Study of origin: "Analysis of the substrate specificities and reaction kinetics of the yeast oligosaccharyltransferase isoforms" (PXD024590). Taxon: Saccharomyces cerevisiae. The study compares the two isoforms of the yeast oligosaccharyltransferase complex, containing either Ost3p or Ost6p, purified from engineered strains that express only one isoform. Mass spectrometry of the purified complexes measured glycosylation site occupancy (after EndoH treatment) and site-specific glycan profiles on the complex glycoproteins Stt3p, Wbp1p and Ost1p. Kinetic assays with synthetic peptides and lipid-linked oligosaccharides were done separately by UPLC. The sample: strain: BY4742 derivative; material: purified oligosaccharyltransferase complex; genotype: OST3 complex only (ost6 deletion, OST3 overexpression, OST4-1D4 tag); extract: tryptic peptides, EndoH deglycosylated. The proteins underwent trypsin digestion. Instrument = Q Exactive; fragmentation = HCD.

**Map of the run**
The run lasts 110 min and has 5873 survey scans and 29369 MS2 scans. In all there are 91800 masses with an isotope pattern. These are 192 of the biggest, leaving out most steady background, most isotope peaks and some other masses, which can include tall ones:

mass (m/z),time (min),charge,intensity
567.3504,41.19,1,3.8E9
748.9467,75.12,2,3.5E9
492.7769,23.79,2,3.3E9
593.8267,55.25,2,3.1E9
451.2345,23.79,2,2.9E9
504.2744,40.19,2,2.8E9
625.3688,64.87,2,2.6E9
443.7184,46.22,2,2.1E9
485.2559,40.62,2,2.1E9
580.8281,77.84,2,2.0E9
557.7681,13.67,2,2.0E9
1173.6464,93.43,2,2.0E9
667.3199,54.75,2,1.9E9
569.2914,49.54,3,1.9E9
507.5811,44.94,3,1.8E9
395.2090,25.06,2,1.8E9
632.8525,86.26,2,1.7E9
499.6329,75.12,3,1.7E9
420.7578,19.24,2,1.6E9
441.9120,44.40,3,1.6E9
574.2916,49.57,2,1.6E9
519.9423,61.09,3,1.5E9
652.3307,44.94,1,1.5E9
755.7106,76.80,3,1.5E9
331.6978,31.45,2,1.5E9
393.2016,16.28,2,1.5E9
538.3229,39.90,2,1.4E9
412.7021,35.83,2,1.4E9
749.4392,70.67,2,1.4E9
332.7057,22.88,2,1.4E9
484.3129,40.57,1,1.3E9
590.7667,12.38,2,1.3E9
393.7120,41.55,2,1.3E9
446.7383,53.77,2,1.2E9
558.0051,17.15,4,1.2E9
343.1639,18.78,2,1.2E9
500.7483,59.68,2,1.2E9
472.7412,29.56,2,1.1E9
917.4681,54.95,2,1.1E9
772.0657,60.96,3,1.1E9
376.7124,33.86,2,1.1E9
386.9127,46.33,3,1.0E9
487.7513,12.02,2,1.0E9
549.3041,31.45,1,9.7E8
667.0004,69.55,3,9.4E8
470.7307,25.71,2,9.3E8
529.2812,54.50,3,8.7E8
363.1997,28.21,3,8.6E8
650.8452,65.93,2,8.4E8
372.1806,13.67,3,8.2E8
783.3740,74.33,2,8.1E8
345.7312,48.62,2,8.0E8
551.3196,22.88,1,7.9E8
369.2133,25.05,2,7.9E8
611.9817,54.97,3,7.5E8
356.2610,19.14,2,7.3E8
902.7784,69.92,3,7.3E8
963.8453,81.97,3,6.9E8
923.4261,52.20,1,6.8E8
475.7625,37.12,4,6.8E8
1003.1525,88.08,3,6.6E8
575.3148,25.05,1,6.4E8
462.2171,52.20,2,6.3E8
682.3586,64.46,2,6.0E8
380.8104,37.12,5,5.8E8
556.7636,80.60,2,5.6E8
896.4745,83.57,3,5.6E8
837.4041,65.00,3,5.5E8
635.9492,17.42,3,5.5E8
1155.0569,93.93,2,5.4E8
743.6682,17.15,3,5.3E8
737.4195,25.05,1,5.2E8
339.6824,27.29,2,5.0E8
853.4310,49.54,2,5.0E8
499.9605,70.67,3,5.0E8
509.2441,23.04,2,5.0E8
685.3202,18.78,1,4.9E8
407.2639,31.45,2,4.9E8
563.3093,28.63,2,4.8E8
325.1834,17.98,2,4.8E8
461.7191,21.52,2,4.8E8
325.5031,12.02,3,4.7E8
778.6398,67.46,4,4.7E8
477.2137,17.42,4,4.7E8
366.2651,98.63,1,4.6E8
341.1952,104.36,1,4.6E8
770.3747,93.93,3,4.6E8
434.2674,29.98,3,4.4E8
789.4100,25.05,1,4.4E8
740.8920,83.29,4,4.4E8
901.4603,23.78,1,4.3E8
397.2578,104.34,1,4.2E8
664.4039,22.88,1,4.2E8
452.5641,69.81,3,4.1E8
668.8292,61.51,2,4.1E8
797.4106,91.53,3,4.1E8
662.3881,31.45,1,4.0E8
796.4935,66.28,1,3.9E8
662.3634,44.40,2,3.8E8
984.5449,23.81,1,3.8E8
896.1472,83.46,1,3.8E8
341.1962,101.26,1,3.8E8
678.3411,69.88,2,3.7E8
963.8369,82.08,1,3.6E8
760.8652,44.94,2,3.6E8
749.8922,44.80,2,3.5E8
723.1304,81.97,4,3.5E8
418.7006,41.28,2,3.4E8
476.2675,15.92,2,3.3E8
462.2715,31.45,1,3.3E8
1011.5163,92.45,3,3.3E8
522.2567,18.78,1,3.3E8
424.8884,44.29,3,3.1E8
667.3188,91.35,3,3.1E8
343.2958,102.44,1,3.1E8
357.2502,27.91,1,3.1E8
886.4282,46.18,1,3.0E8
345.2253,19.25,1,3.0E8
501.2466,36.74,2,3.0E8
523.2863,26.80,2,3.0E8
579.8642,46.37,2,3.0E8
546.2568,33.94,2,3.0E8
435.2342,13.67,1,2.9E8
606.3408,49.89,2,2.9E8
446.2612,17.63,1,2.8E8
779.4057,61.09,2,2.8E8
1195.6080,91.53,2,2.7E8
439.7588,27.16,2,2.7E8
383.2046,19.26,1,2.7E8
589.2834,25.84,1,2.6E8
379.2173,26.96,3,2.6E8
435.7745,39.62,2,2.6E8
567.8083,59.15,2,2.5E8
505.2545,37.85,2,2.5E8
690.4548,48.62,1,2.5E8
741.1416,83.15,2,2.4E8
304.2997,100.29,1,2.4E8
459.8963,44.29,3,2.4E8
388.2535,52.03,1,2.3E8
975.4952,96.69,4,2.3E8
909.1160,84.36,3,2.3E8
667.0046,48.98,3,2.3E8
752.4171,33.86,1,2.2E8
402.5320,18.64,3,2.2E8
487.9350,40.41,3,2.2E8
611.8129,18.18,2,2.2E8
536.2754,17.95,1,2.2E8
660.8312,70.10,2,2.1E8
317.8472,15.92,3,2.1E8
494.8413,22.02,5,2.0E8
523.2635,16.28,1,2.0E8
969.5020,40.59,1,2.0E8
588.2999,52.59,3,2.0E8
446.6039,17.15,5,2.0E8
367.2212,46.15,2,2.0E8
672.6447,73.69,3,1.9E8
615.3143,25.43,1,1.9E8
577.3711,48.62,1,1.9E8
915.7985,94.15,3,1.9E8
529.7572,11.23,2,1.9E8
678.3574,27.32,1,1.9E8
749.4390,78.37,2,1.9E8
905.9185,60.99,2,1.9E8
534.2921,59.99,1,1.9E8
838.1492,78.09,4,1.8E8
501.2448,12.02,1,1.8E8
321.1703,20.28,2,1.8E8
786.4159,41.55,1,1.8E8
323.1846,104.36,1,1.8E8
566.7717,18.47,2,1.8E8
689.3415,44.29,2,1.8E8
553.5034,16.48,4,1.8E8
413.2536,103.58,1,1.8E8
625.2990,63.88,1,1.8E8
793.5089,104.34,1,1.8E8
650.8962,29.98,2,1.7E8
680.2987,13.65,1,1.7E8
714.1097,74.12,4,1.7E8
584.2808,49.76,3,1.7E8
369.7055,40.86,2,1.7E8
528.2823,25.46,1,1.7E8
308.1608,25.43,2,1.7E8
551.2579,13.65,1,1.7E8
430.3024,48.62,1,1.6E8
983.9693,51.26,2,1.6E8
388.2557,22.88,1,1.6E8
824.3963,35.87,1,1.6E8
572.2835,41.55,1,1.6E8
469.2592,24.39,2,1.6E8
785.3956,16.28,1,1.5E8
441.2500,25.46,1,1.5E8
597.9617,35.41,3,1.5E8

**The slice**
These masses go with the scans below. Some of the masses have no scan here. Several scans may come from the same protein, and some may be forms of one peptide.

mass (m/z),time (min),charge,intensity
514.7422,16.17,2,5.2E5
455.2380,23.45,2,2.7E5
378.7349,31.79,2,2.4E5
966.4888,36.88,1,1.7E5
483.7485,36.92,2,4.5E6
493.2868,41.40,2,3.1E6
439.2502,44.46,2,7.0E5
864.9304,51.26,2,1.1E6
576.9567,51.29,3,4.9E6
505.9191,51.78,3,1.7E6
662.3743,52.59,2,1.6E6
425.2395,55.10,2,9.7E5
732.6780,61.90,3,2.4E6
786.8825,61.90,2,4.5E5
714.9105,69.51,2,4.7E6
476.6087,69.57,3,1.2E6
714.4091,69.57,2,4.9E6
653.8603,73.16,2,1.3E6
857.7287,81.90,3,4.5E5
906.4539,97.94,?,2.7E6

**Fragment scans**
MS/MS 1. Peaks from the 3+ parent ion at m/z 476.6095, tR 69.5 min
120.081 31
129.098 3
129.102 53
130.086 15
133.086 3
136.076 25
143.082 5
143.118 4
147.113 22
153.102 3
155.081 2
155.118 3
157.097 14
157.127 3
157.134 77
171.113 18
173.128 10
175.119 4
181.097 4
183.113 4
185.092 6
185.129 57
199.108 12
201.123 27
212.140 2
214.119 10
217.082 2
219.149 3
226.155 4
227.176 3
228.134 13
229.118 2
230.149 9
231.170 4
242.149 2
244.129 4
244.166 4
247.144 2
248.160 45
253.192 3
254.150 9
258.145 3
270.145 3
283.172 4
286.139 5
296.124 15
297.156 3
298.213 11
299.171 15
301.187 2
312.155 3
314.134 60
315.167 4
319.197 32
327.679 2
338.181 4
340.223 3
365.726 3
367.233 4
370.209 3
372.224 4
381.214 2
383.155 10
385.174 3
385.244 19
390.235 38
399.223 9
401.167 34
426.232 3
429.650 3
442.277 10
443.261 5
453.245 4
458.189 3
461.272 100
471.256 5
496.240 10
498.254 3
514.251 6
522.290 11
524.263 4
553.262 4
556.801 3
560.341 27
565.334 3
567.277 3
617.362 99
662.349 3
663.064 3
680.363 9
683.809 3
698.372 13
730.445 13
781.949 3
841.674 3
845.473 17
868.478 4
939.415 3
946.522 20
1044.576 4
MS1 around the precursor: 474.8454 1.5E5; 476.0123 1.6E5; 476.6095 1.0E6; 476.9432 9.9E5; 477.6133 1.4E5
Possible sequences:
* ALLSPTDLGVAAATK | 99%
Source protein: Nucleus export protein BRL1 (BRL1, P38770)
Assignments: 461.272: y5; 617.362: y7; 157.134: a2; 314.134: int. PTD; 185.129: b2; 129.102: y1-H2O; 248.160: y2; 390.235: y4; 401.167: int. SPTD; 319.197: y3; 560.341: y6; 201.123: int. LS; 147.113: y1; 946.522: y10; 385.244: b4; 171.113: int. LG; 845.473: y9; 299.171: int. GVAA; 130.086: y1-NH3; 296.124: int. PTD-H2O; 157.097: int. GV; 698.372: b7; 730.445: y8; 228.134: int. GVA; 199.108: int. PT; 522.290: y11^2; 298.213: b3; 214.119: int. AAA; 173.128: int. LS-CO; 230.149: y2-H2O; 680.363: b7-H2O; 399.223: int. LSPT; 185.092: int. SP; 143.082: int. AA; 286.139: int. SPT; 443.261: y5-H2O; 367.233: b4-H2O; 372.224: y4-H2O; 244.129: int. AAT; 315.167: int. AAAT; 143.118: int. LG-CO; 183.113: int. LS-H2O; 181.097: int. PT-H2O; 868.478: b9; 565.334: b6-H2O; 556.801: y12-H2O^2; 227.176: int. LL; 365.726: y8^2; 229.118: int. DL; 217.082: int. TD; 242.149: int. VAA; 301.187: y3-H2O

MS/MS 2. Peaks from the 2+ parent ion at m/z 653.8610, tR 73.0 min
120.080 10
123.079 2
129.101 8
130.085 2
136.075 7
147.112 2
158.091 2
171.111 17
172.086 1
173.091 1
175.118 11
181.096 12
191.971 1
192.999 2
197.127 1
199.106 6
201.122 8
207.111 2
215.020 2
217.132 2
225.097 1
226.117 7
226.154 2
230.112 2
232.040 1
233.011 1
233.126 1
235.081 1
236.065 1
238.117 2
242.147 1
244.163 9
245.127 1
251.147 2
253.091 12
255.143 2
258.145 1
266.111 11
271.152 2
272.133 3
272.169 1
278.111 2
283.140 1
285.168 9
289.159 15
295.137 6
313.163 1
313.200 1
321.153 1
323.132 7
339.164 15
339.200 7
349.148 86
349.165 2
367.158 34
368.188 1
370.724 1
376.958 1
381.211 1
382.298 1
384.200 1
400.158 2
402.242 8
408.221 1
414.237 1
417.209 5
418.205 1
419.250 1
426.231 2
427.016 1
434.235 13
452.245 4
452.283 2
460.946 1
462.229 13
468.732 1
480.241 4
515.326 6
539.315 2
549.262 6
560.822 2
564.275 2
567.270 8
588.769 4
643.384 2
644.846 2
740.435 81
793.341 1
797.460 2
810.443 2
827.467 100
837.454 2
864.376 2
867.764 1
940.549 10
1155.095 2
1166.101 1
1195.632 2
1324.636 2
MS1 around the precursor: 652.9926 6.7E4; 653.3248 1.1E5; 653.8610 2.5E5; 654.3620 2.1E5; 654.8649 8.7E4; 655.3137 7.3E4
Possible sequences:
* (-17.03)-QGPTLSPQLINR | 99%
Source protein: Nucleus export protein BRL1 (BRL1, P38770)
Assignments: 827.467: y7; 349.148: b4-H2O; 740.435: y6; 367.158: b4; 171.111: int. PT-CO; 289.159: y2; 339.164: a4; 462.229: b5-H2O; 181.096: int. PT-H2O; 175.118: y1; 266.111: b3; 940.549: y8; 402.242: y3; 567.270: b6; 201.122: int. LS; 339.200: int. PQL; 226.117: int. PQ; 515.326: y4; 199.106: int. PT; 549.262: b6-H2O; 480.241: b5; 452.245: a5; 272.133: y2-NH3; 426.231: int. LSPQ; 238.117: a3; 560.822: y10-H2O^2; 643.384: y5; 810.443: y7-NH3; 452.283: int. PQLI; 644.846: parent-H2O^2; 158.091: y1-NH3; 370.724: y6^2; 414.237: y7^2; 242.147: int. QL

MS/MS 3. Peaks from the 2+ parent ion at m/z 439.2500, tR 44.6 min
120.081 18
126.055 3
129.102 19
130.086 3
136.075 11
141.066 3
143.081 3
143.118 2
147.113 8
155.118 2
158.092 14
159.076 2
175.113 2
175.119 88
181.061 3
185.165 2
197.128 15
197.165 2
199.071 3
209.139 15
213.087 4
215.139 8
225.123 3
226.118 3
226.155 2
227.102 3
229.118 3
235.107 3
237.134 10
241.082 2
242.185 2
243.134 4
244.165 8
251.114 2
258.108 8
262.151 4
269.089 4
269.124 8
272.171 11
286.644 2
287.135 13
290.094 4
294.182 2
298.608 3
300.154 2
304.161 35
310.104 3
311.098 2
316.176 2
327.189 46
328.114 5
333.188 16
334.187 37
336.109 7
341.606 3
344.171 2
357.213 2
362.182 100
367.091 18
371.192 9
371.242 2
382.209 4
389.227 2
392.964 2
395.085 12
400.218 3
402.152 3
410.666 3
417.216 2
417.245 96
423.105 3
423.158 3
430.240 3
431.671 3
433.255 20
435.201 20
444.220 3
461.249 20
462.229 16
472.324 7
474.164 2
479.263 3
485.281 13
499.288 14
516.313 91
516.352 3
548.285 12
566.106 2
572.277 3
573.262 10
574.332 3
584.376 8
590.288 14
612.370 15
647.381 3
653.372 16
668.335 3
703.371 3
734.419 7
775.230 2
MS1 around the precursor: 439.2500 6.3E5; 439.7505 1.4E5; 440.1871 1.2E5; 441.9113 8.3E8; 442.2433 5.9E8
Possible sequences:
* (-17.03)-QLHVLER | 99%
Source protein: Protein ERP3 (ERP3, Q12403)
Assignments: 362.182: b3; 417.245: y3; 516.313: y4; 175.119: y1; 327.189: y5^2; 334.187: a3; 304.161: y2; 433.255: a4; 461.249: b4; 653.372: y5; 197.128: a2; 209.139: int. HV-CO; 499.288: y4-NH3; 158.092: y1-NH3; 287.135: y2-NH3; 237.134: int. HV; 215.139: int. LE-CO; 243.134: int. LE; 225.123: b2; 574.332: b5; 400.218: y3-NH3; 479.263: int. HVLE; 703.371: b6; 430.240: parent-H2O^2; 444.220: b4-NH3; 344.171: b3-H2O

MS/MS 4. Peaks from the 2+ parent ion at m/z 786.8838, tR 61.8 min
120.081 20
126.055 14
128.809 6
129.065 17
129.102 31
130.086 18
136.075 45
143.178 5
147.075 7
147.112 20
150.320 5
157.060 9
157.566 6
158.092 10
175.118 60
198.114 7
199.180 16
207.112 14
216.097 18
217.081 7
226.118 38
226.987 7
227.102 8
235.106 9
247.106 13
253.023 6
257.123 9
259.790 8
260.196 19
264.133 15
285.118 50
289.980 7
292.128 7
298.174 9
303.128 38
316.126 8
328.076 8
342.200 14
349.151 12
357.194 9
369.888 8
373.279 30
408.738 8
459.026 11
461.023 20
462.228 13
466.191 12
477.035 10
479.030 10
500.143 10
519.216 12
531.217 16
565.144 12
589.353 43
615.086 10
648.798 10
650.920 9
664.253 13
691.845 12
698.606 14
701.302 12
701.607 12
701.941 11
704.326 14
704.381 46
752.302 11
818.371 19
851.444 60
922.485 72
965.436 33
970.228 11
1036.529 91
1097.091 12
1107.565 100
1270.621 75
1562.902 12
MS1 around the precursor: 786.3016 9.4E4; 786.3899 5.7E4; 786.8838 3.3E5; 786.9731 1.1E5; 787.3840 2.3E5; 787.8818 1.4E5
Possible sequences:
* SSQYANAFDSEIIK | 99%
Source protein: Nucleus export protein BRL1 (BRL1, P38770)
Assignments: 1107.565: y10; 1036.529: y9; 1270.621: y11; 922.485: y8; 851.444: y7; 285.118: b3-H2O; 704.381: y6; 136.075: immonium Y; 589.353: y5; 303.128: b3; 129.102: y1-H2O; 373.279: y3; 120.081: immonium F; 147.112: y1; 260.196: y2; 130.086: y1-NH3; 216.097: int. SQ; 264.133: int. QY-CO; 207.112: int. YA-CO; 466.191: b4; 519.216: b5-H2O; 349.151: int. YAN; 157.060: b2-H2O; 257.123: int. ANA; 235.106: int. YA; 292.128: int. QY; 217.081: int. SE; 147.075: a2

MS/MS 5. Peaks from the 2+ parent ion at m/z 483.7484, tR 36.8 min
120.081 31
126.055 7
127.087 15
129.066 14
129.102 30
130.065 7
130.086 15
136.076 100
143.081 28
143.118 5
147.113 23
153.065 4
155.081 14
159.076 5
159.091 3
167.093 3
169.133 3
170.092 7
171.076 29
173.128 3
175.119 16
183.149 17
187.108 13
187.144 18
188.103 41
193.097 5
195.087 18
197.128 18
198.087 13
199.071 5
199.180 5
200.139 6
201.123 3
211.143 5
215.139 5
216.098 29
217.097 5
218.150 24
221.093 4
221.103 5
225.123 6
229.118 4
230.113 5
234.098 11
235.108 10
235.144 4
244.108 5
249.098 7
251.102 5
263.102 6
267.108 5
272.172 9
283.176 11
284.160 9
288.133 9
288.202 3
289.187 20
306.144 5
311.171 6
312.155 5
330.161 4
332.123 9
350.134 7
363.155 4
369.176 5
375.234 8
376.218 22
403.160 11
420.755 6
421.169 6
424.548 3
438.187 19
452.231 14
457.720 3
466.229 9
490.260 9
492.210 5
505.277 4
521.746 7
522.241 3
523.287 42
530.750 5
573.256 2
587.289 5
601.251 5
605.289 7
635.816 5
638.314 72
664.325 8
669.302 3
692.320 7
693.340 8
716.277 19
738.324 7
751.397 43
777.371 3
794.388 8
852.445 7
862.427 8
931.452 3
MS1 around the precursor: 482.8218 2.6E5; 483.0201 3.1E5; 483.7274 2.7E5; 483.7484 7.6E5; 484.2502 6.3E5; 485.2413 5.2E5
Possible sequences:
* NTLDFSAAK | 99%
Source protein: Nucleus export protein BRL1 (BRL1, P38770)
Assignments: 638.314: y6; 751.397: y7; 523.287: y5; 188.103: a2; 120.081: immonium F; 129.102: y1-H2O; 216.098: b2; 218.150: y2; 147.113: y1; 376.218: y4; 289.187: y3; 130.086: y1-NH3; 198.087: b2-H2O; 332.123: int. DFS-H2O; 288.133: int. FSA-H2O; 350.134: int. DFS; 852.445: y8; 421.169: int. DFSA; 311.171: b3-H2O; 200.139: y2-H2O; 312.155: b3-NH3; 306.144: int. FSA; 199.071: b2-NH3; 230.113: int. SAA; 505.277: y5-H2O; 201.123: y2-NH3

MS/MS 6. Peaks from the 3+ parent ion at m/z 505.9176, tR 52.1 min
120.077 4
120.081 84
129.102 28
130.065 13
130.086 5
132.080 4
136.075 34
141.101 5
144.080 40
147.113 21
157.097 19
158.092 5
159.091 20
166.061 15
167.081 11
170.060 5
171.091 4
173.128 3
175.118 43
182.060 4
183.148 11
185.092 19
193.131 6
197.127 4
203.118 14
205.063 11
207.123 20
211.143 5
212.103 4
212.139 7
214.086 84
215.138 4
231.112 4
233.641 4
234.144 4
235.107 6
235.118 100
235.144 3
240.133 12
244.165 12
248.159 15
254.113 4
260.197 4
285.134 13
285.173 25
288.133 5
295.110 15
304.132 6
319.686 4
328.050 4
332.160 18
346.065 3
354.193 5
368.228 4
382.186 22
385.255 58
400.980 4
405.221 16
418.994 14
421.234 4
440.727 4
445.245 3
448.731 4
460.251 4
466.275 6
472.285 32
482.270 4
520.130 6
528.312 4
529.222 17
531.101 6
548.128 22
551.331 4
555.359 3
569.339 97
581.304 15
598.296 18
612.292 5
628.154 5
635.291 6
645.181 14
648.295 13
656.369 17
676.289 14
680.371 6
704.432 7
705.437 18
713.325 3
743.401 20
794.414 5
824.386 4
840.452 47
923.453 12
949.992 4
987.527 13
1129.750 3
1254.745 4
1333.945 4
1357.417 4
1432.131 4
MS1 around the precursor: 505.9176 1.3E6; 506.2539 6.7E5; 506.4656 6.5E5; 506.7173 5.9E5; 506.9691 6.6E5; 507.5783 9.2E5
Possible sequences:
* FM(+15.99)PHFPSSPSPLR | 99%
Source protein: Nucleus export protein BRL1 (BRL1, P38770)
Assignments: 569.339: y5; 120.081: immonium F; 385.255: y3; 840.452: y8; 175.118: y1; 472.285: y4; 285.173: y5^2; 382.186: int. PHF; 743.401: y7; 332.160: int. FPS; 656.369: y6; 529.222: b4; 295.110: b2; 676.289: b5; 987.527: y9; 648.295: a5; 193.131: y3^2; 612.292: b5-CH4SO; 158.092: y1-NH3; 368.228: y3-NH3; 551.331: y5-H2O; 319.686: y6-H2O^2; 231.112: b2-CH4SO

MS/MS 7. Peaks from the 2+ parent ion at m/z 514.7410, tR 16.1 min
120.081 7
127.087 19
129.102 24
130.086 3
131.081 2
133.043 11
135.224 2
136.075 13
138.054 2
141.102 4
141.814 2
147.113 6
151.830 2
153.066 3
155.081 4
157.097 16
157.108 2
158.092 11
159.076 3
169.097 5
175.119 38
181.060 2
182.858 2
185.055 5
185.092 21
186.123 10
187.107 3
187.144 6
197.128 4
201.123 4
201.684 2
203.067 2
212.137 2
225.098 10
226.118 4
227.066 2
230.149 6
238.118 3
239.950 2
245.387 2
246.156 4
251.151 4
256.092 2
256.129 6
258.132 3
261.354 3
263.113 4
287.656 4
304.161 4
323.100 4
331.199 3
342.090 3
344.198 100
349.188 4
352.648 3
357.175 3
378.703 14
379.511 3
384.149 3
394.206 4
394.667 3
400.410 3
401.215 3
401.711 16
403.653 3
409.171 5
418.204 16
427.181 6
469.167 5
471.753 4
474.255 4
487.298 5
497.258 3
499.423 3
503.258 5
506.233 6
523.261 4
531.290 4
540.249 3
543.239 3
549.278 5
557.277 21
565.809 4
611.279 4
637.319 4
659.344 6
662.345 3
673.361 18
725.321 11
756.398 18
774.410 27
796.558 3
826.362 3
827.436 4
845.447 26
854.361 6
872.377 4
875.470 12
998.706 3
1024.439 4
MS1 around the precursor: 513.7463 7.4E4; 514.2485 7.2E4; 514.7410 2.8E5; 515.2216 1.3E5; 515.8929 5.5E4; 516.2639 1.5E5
Possible sequences:
* (-17.03)-QDDIRNER | 99%
Source protein: Protein ERP3 (ERP3, Q12403)
Assignments: 344.198: y5^2; 175.119: y1; 557.277: y4-NH3; 418.204: y3; 401.711: y6^2; 158.092: y1-NH3; 725.321: b6; 506.233: parent-NH3^2; 854.361: b7; 611.279: b5; 304.161: y2; 287.656: y4^2; 826.362: a7; 342.090: b3; 157.108: y1-H2O; 227.066: b2

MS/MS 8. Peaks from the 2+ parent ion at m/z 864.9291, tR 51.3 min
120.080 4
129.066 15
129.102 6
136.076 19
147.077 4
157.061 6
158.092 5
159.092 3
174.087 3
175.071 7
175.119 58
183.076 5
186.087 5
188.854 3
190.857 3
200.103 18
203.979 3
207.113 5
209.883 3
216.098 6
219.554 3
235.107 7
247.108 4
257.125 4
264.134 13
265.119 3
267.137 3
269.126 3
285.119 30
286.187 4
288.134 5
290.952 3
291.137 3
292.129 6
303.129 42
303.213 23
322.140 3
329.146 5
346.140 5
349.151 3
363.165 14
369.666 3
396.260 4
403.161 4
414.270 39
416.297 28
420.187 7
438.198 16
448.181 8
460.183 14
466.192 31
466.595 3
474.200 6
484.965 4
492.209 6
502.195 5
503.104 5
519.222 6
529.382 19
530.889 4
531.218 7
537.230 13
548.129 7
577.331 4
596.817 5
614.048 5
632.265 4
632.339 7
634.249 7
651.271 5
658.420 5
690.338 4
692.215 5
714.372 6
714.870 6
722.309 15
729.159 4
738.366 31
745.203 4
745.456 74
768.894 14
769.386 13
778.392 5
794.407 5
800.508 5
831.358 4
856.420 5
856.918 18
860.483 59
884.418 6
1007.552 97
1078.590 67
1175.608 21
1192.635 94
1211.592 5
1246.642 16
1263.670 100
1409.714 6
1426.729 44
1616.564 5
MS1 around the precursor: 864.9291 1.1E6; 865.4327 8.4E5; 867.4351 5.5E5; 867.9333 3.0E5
Relative to scan 4, the neutral mass is about 156.09 Da heavier. Shared peaks include scan 4's b3 and b4. Moved by the same mass: scan 4's y2 to 416.297 (y3 here), y3 to 529.382 (y4 here), y5 to 745.456 (y6 here), y6 to 860.483 (y7 here), y7 to 1007.552 (y8 here).
Possible sequences:
* SSQYANAFDSEIIKR | 99%
Source protein: Nucleus export protein BRL1 (BRL1, P38770)
Assignments: 1263.670: y11; 1007.552: y8; 1192.635: y10; 745.456: y6; 1078.590: y9; 860.483: y7; 175.119: y1; 1426.729: y12; 303.129: b3; 466.192: b4; 285.119: b3-H2O; 416.297: y3; 303.213: y2; 1175.608: y10-NH3; 529.382: y4; 136.076: immonium Y; 438.198: a4; 1246.642: y11-NH3; 722.309: b7; 363.165: int. QYA; 768.894: y13-H2O^2; 264.134: int. QY-CO; 769.386: y13-NH3^2; 537.230: b5; 448.181: b4-H2O; 175.071: b2; 632.339: y11^2; 235.107: int. YA; 634.249: b6-NH3; 420.187: int. YANA; 1409.714: y12-NH3; 292.129: int. QY; 216.098: int. SQ; 519.222: b5-H2O; 157.061: b2-H2O; 207.113: int. YA-CO; 651.271: b6; 596.817: y10^2; 186.087: int. AN; 158.092: y1-NH3; 856.420: parent-NH3^2; 658.420: y5; 147.077: a2; 257.125: int. ANA; 120.080: immonium F; 286.187: y2-NH3; 349.151: int. YAN

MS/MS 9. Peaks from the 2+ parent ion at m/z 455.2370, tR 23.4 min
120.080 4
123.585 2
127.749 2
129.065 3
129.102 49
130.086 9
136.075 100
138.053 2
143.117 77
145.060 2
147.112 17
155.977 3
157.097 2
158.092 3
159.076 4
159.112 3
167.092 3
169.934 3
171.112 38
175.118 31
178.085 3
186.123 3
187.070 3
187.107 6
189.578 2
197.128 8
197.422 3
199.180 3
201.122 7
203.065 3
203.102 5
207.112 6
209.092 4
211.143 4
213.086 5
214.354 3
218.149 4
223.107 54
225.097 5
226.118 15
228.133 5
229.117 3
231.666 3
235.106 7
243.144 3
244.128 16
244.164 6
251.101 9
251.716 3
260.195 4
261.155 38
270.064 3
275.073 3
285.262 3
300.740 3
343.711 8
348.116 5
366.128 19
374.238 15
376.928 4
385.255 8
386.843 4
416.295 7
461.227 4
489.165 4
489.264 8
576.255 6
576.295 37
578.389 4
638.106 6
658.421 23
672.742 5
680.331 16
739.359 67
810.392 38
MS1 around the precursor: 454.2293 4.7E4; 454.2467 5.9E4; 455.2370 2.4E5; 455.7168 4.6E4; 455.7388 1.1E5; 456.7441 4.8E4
Possible sequences:
* VAYSDLNK | 99%
Source protein: Uncharacterized protein YKL063C (YKL063C, P35725)
Assignments: 136.075: immonium Y; 143.117: a2; 739.359: y6; 223.107: int. YS-CO; 129.102: y1-H2O; 810.392: y7; 171.112: b2; 261.155: y2; 576.295: y5; 366.128: int. YSD; 147.112: y1; 244.128: y2-NH3; 374.238: y3; 130.086: y1-NH3; 251.101: int. YS; 489.264: y4; 235.106: int. AY; 201.122: int. DL-CO; 207.112: int. AY-CO; 348.116: int. YSD-H2O; 228.133: int. LN; 243.144: y2-H2O; 203.065: int. SD; 229.117: int. DL

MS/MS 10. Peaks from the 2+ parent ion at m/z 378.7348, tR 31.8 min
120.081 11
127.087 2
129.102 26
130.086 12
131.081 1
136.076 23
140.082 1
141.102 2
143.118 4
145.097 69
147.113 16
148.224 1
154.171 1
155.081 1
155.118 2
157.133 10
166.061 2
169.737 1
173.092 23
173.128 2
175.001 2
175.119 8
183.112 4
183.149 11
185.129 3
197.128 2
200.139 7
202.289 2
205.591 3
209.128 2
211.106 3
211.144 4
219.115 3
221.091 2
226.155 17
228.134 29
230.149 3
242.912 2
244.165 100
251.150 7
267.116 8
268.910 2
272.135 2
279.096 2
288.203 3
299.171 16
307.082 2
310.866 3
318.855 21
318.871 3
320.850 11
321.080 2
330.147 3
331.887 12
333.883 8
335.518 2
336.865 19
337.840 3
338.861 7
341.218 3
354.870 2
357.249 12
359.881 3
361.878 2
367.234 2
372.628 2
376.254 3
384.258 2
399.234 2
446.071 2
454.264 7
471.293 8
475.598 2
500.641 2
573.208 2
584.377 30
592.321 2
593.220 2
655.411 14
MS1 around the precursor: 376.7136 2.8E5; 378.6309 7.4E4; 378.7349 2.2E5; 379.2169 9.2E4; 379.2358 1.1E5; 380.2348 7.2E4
Possible sequences:
* TALNIPK | 99%
Source protein: ATP-dependent RNA helicase DHH1 (DHH1, P39517)
Assignments: 244.165: y2; 145.097: a2; 584.377: y5; 228.134: int. LN; 129.102: y1-H2O; 173.092: b2; 226.155: y2-H2O; 147.113: y1; 299.171: int. ALN; 655.411: y6; 130.086: y1-NH3; 357.249: y3; 183.149: int. IP-CO; 157.133: int. AL-CO; 471.293: y4; 200.139: int. LN-CO; 454.264: y4-NH3; 211.144: int. IP; 185.129: int. AL; 341.218: int. LNI; 155.081: b2-H2O

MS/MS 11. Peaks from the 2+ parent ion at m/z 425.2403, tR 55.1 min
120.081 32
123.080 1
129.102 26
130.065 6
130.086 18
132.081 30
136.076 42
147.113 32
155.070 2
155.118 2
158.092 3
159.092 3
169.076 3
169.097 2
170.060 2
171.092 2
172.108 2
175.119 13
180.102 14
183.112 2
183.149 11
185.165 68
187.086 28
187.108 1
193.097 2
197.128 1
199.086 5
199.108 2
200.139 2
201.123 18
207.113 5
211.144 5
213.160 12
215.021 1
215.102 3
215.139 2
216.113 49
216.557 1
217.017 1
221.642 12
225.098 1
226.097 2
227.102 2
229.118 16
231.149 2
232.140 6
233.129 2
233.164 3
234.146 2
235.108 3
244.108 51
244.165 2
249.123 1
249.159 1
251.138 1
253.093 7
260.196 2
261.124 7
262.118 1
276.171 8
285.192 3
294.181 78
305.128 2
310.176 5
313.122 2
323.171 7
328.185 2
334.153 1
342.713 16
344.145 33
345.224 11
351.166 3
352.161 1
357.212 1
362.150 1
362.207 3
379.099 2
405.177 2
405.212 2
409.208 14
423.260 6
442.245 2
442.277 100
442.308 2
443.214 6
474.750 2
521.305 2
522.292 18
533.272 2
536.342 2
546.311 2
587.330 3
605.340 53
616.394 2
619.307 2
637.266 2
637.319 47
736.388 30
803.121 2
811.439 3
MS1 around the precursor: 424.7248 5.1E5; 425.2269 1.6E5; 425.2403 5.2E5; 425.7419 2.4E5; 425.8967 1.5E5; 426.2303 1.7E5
Possible sequences:
* IVDLDFK | 99%
Source protein: Protein ERP3 (ERP3, Q12403)
Assignments: 294.181: y2; 185.165: a2; 637.319: y5; 344.145: int. DLD; 147.113: y1; 120.081: immonium F; 736.388: y6; 129.102: y1-H2O; 522.292: y4; 130.086: y1-NH3; 409.208: y3; 213.160: b2; 276.171: y2-H2O; 423.260: b4-H2O; 443.214: int. VDLD; 310.176: b3-H2O; 328.185: b3; 619.307: y5-H2O

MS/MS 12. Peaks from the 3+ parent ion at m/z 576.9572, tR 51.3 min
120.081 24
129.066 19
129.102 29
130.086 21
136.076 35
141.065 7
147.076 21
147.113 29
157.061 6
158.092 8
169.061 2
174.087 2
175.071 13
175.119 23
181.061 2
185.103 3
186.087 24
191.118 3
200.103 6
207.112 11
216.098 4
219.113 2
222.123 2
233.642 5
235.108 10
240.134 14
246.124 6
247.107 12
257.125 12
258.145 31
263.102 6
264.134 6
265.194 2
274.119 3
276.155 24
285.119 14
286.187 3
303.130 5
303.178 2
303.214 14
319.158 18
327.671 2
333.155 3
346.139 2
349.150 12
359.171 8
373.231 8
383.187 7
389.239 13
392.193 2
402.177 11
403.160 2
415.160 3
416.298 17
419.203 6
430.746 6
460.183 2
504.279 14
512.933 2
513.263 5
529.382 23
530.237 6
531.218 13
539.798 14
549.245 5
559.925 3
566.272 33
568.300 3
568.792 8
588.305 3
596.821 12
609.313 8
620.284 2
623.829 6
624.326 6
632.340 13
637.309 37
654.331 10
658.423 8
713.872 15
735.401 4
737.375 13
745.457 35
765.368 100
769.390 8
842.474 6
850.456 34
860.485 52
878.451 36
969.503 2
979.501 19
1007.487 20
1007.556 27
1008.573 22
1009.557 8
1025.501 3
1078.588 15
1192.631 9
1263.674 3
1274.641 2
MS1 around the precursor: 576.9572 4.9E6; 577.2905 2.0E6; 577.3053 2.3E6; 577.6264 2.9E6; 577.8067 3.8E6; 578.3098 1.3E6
The same neutral mass as scan 8, in a different charge state and at about the same time. Shared peaks include scan 8's y6, y7, y8, y9, y10, y10^2, y11 and y11^2.
Possible sequences:
* SSQYANAFDSEIIKR | 99%
Source protein: Nucleus export protein BRL1 (BRL1, P38770)
Assignments: 860.485: y7; 745.457: y6; 136.076: immonium Y; 1007.556: y8; 120.081: immonium F; 175.119: y1; 529.382: y4; 147.076: a2; 416.298: y3; 1078.588: y9; 713.872: y12^2; 539.798: y9^2; 504.279: y8^2; 303.214: y2; 285.119: b3-H2O; 175.071: b2; 632.340: y11^2; 596.821: y10^2; 257.125: int. ANA; 349.150: int. YAN; 1192.631: y10; 158.092: y1-NH3; 658.423: y5; 769.390: y13-NH3^2; 373.231: y6^2; 624.326: y11-NH3^2 13C; 157.061: b2-H2O; 623.829: y11-NH3^2; 430.746: y7^2; 842.474: y7-H2O; 303.130: b3; 588.305: y10-NH3^2; 1263.674: y11; 333.155: int. NAF; 286.187: y2-NH3; 265.194: y4^2

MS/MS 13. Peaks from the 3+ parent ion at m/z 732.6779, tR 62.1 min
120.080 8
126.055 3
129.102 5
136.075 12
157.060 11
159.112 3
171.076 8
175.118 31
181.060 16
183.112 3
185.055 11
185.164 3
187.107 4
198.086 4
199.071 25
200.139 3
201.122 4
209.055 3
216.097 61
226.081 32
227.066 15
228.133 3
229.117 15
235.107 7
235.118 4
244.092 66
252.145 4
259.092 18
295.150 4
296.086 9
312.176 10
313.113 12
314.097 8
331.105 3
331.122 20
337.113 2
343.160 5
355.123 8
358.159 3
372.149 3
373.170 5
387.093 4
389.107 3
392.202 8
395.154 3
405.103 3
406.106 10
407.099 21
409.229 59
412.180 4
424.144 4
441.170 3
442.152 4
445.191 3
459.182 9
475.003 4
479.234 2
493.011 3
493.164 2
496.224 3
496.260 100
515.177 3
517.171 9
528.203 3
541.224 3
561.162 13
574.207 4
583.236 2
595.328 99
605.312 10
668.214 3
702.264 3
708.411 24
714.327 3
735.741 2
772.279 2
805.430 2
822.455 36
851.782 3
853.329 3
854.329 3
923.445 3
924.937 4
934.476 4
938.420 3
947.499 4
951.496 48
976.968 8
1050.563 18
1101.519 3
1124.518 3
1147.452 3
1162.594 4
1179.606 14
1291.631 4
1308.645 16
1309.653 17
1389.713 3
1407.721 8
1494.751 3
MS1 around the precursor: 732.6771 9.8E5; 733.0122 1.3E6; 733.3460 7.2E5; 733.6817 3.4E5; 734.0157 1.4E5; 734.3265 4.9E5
Possible sequences:
* NESQDQSVEEVENIVSPHR | 99%
Source protein: Nucleus export protein BRL1 (BRL1, P38770)
Assignments: 496.260: y4; 595.328: y5; 244.092: b2; 216.097: a2; 409.229: y3; 951.496: y8; 822.455: y7; 226.081: b2-H2O; 175.118: y1; 708.411: y6; 331.122: b3; 1050.563: y9; 259.092: int. EE; 1309.653: y11 13C; 1308.645: y11; 229.117: int. VE; 227.066: b2-NH3; 1179.606: y10; 313.113: b3-H2O; 312.176: y2; 459.182: b4; 1407.721: y12; 392.202: y3-NH3; 976.968: y17^2; 314.097: b3-NH3; 343.160: int. VEN; 934.476: y8-NH3; 235.118: int. PH; 574.207: b5; 187.107: int. SV; 201.122: int. VE-CO; 442.152: b4-NH3; 295.150: y2-NH3; 1291.631: y11-NH3; 924.937: y16-NH3^2; 1494.751: y13; 358.159: int. VEE; 200.139: int. NI-CO; 372.149: int. QDQ; 702.264: b6; 228.133: int. NI; 441.170: b4-H2O; 1389.713: y12-H2O; 159.112: int. SV-CO; 445.191: int. SVEE; 805.430: y7-NH3; 479.234: y4-NH3

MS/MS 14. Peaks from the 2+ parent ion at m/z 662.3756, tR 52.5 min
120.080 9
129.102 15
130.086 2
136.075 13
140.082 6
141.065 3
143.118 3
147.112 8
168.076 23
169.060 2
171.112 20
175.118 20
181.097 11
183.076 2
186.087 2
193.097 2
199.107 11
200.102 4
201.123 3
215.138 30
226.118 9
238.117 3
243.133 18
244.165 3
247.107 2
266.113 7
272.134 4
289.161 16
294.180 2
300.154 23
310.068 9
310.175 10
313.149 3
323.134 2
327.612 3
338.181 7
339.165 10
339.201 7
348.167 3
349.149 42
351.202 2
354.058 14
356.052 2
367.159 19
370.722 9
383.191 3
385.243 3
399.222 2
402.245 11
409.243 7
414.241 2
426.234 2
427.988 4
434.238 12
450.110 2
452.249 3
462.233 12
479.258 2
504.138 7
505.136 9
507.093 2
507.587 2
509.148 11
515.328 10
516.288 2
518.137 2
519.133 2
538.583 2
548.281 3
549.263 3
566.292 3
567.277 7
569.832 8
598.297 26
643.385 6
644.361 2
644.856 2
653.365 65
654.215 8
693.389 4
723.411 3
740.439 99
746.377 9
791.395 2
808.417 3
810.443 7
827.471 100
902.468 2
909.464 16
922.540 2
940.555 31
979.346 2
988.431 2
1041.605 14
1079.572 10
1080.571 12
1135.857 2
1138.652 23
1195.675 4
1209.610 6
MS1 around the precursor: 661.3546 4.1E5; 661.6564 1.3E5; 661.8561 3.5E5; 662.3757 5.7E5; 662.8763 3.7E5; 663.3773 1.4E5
Relative to scan 2, the neutral mass is about 17.03 Da heavier. Recurring here: that scan's y3, y4, y5, y6, y6^2, y7, y7^2 and y8.
Possible sequences:
* QGPTLSPQLINR | 99%
Source protein: Nucleus export protein BRL1 (BRL1, P38770)
Assignments: 827.471: y7; 740.439: y6; 653.365: parent-H2O^2; 940.555: y8; 215.138: int. TL; 1138.652: y10; 168.076: b2-H2O; 171.112: int. PT-CO; 175.118: y1; 367.159: b4-NH3; 289.161: y2; 1041.605: y9; 402.245: y3; 199.107: int. PT; 181.097: int. PT-H2O; 515.328: y4; 226.118: int. PQ; 370.722: y6^2; 569.832: y10^2; 567.277: b6-NH3; 810.443: y7-NH3; 339.201: int. PQL; 266.113: b3-NH3; 643.385: y5; 272.134: y2-NH3; 1195.675: y11; 566.292: b6-H2O; 723.411: y6-NH3; 201.123: int. LS; 313.149: int. SPQ; 922.540: y8-H2O; 791.395: b8-H2O; 399.222: int. PTLS; 479.258: b5-H2O; 186.087: b2; 169.060: b2-NH3; 414.241: y7^2; 426.234: int. LSPQ
Apparently also in the isolation window: IEGLTDNAVVYK [z=2] - 147.112: y1; 243.133: b2; 300.154: b3; 310.175: y2; 409.243: y3; 693.389: y6; 808.417: y7; 909.464: y8; 1079.572: y10

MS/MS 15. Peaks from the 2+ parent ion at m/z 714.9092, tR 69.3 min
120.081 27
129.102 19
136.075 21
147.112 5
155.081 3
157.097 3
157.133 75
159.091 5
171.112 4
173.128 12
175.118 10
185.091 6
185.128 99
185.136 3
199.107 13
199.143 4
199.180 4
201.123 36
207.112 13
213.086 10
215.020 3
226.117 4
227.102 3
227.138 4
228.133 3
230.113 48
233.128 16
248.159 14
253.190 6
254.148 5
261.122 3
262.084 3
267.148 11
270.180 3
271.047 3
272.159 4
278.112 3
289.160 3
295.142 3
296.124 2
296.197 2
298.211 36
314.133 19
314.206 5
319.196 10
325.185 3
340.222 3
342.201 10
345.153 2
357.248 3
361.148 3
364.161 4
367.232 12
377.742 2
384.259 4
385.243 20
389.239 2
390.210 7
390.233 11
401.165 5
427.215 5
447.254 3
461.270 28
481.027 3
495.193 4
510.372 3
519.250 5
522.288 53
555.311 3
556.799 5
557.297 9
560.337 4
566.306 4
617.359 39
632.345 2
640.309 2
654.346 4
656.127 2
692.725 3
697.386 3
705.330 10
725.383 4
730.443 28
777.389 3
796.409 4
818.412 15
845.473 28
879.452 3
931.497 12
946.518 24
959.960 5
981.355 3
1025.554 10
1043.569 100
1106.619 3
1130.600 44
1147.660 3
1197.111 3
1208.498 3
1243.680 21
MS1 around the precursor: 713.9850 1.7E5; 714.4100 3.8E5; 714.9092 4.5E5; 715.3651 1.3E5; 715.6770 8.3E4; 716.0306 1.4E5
Possible sequences:
* ALLSPTDLGVAAATK at M+1 | 99%
Source protein: Nucleus export protein BRL1 (BRL1, P38770)
Assignments: 1043.569: y11; 185.128: b2; 157.133: a2; 522.288: y11^2; 1130.600: y12; 617.359: y7; 201.123: int. LS; 298.211: b3; 730.443: y8; 845.473: y9; 461.270: y5; 946.518: y10; 1243.680: y13; 385.243: b4; 129.102: y1-H2O; 314.133: int. PTD; 248.159: y2; 199.107: int. PT; 173.128: int. LS-CO; 367.232: b4-H2O; 390.233: y4; 1025.554: y11-H2O; 319.196: y3; 557.297: y12-H2O^2 13C; 185.091: int. SP; 401.165: int. SPTD; 147.112: y1; 427.215: int. PTDL; 556.799: y12-H2O^2; 314.206: int. LLS; 560.337: y6; 171.112: int. LG; 270.180: int. LGV; 357.248: a4; 228.133: int. GVA; 157.097: int. GV; 296.197: int. LLS-H2O; 296.124: int. PTD-H2O

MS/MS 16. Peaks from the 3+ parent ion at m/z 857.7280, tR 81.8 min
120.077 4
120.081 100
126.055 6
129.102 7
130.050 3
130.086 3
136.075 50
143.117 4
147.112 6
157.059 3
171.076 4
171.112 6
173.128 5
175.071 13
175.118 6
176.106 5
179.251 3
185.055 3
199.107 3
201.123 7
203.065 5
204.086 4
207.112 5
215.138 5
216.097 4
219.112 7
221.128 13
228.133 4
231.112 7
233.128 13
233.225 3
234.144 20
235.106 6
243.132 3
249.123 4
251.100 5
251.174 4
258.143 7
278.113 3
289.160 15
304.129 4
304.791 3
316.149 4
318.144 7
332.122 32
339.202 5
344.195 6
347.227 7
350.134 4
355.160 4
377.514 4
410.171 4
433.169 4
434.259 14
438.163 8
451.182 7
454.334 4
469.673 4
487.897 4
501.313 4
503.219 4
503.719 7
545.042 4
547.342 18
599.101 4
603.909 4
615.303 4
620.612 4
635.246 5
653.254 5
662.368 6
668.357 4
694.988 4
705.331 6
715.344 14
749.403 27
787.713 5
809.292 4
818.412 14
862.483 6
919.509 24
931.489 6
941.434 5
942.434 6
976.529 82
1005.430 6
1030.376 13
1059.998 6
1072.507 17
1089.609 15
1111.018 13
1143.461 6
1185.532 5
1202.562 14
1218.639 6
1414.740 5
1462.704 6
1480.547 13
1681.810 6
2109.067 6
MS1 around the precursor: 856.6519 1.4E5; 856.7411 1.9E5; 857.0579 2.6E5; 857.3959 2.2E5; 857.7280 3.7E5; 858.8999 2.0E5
Possible sequences:
* DSFTSGM(+15.99)EHVDEELGGLSDLSISK at M+2 | 99%
Source protein: Nucleus export protein BRL1 (BRL1, P38770)
Assignments: 120.081: immonium F; 976.529: y10; 332.122: b3-H2O; 749.403: y7; 919.509: y9; 234.144: y2; 547.342: y5; 1089.609: y11; 434.259: y4; 175.071: a2; 221.128: int. FT-CO; 1480.547: b13; 258.143: int. GLS; 129.102: y1-H2O; 451.182: b4; 347.227: y3; 231.112: int. FT-H2O; 201.123: int. LS; 235.106: int. SF; 171.112: int. LG; 662.368: y6; 862.483: y8; 1681.810: y16-NH3; 147.112: y1; 1059.998: y20^2; 173.128: int. LS-CO; 215.138: int. EL-CO; 203.065: b2; 207.112: int. SF-CO; 143.117: int. LG-CO; 316.149: int. LSD; 350.134: b3; 433.169: b4-H2O; 249.123: int. FT; 228.133: int. LGG; 130.086: y1-NH3; 185.055: b2-H2O; 243.132: int. EL

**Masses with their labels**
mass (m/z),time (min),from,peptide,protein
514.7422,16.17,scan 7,(-17.03)-QDDIRNER,ERP3
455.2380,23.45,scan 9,VAYSDLNK,YKL063C
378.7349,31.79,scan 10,TALNIPK,DHH1
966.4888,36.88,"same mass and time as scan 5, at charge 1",NTLDFSAAK,BRL1
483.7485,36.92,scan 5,NTLDFSAAK,BRL1
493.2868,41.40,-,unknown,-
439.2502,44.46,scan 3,(-17.03)-QLHVLER,ERP3
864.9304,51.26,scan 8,SSQYANAFDSEIIKR,BRL1
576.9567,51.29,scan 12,SSQYANAFDSEIIKR,BRL1
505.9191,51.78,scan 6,FM(+15.99)PHFPSSPSPLR,BRL1
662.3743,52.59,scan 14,QGPTLSPQLINR,BRL1
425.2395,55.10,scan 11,IVDLDFK,ERP3
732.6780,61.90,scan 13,NESQDQSVEEVENIVSPHR,BRL1
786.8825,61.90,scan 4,SSQYANAFDSEIIK,BRL1
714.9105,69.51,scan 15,ALLSPTDLGVAAATK at M+1,BRL1
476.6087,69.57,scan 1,ALLSPTDLGVAAATK,BRL1
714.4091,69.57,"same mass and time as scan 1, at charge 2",ALLSPTDLGVAAATK,BRL1
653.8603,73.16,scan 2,(-17.03)-QGPTLSPQLINR,BRL1
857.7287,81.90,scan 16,DSFTSGM(+15.99)EHVDEELGGLSDLSISK at M+2,BRL1
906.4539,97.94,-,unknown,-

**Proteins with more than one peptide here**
- Scans 1, 2, 4, 5, 6, 8, 12, 13, 14, 15 and 16: 8 peptides of Nucleus export protein BRL1 (BRL1, P38770). These scans cover residues 11-68, 124-142, 148-162 and 209-223 of its 471 residues.
- Scans 3, 7 and 11: 3 peptides of Protein ERP3 (ERP3, Q12403). These scans cover residues 111-117, 123-130 and 162-168 of its 225 residues.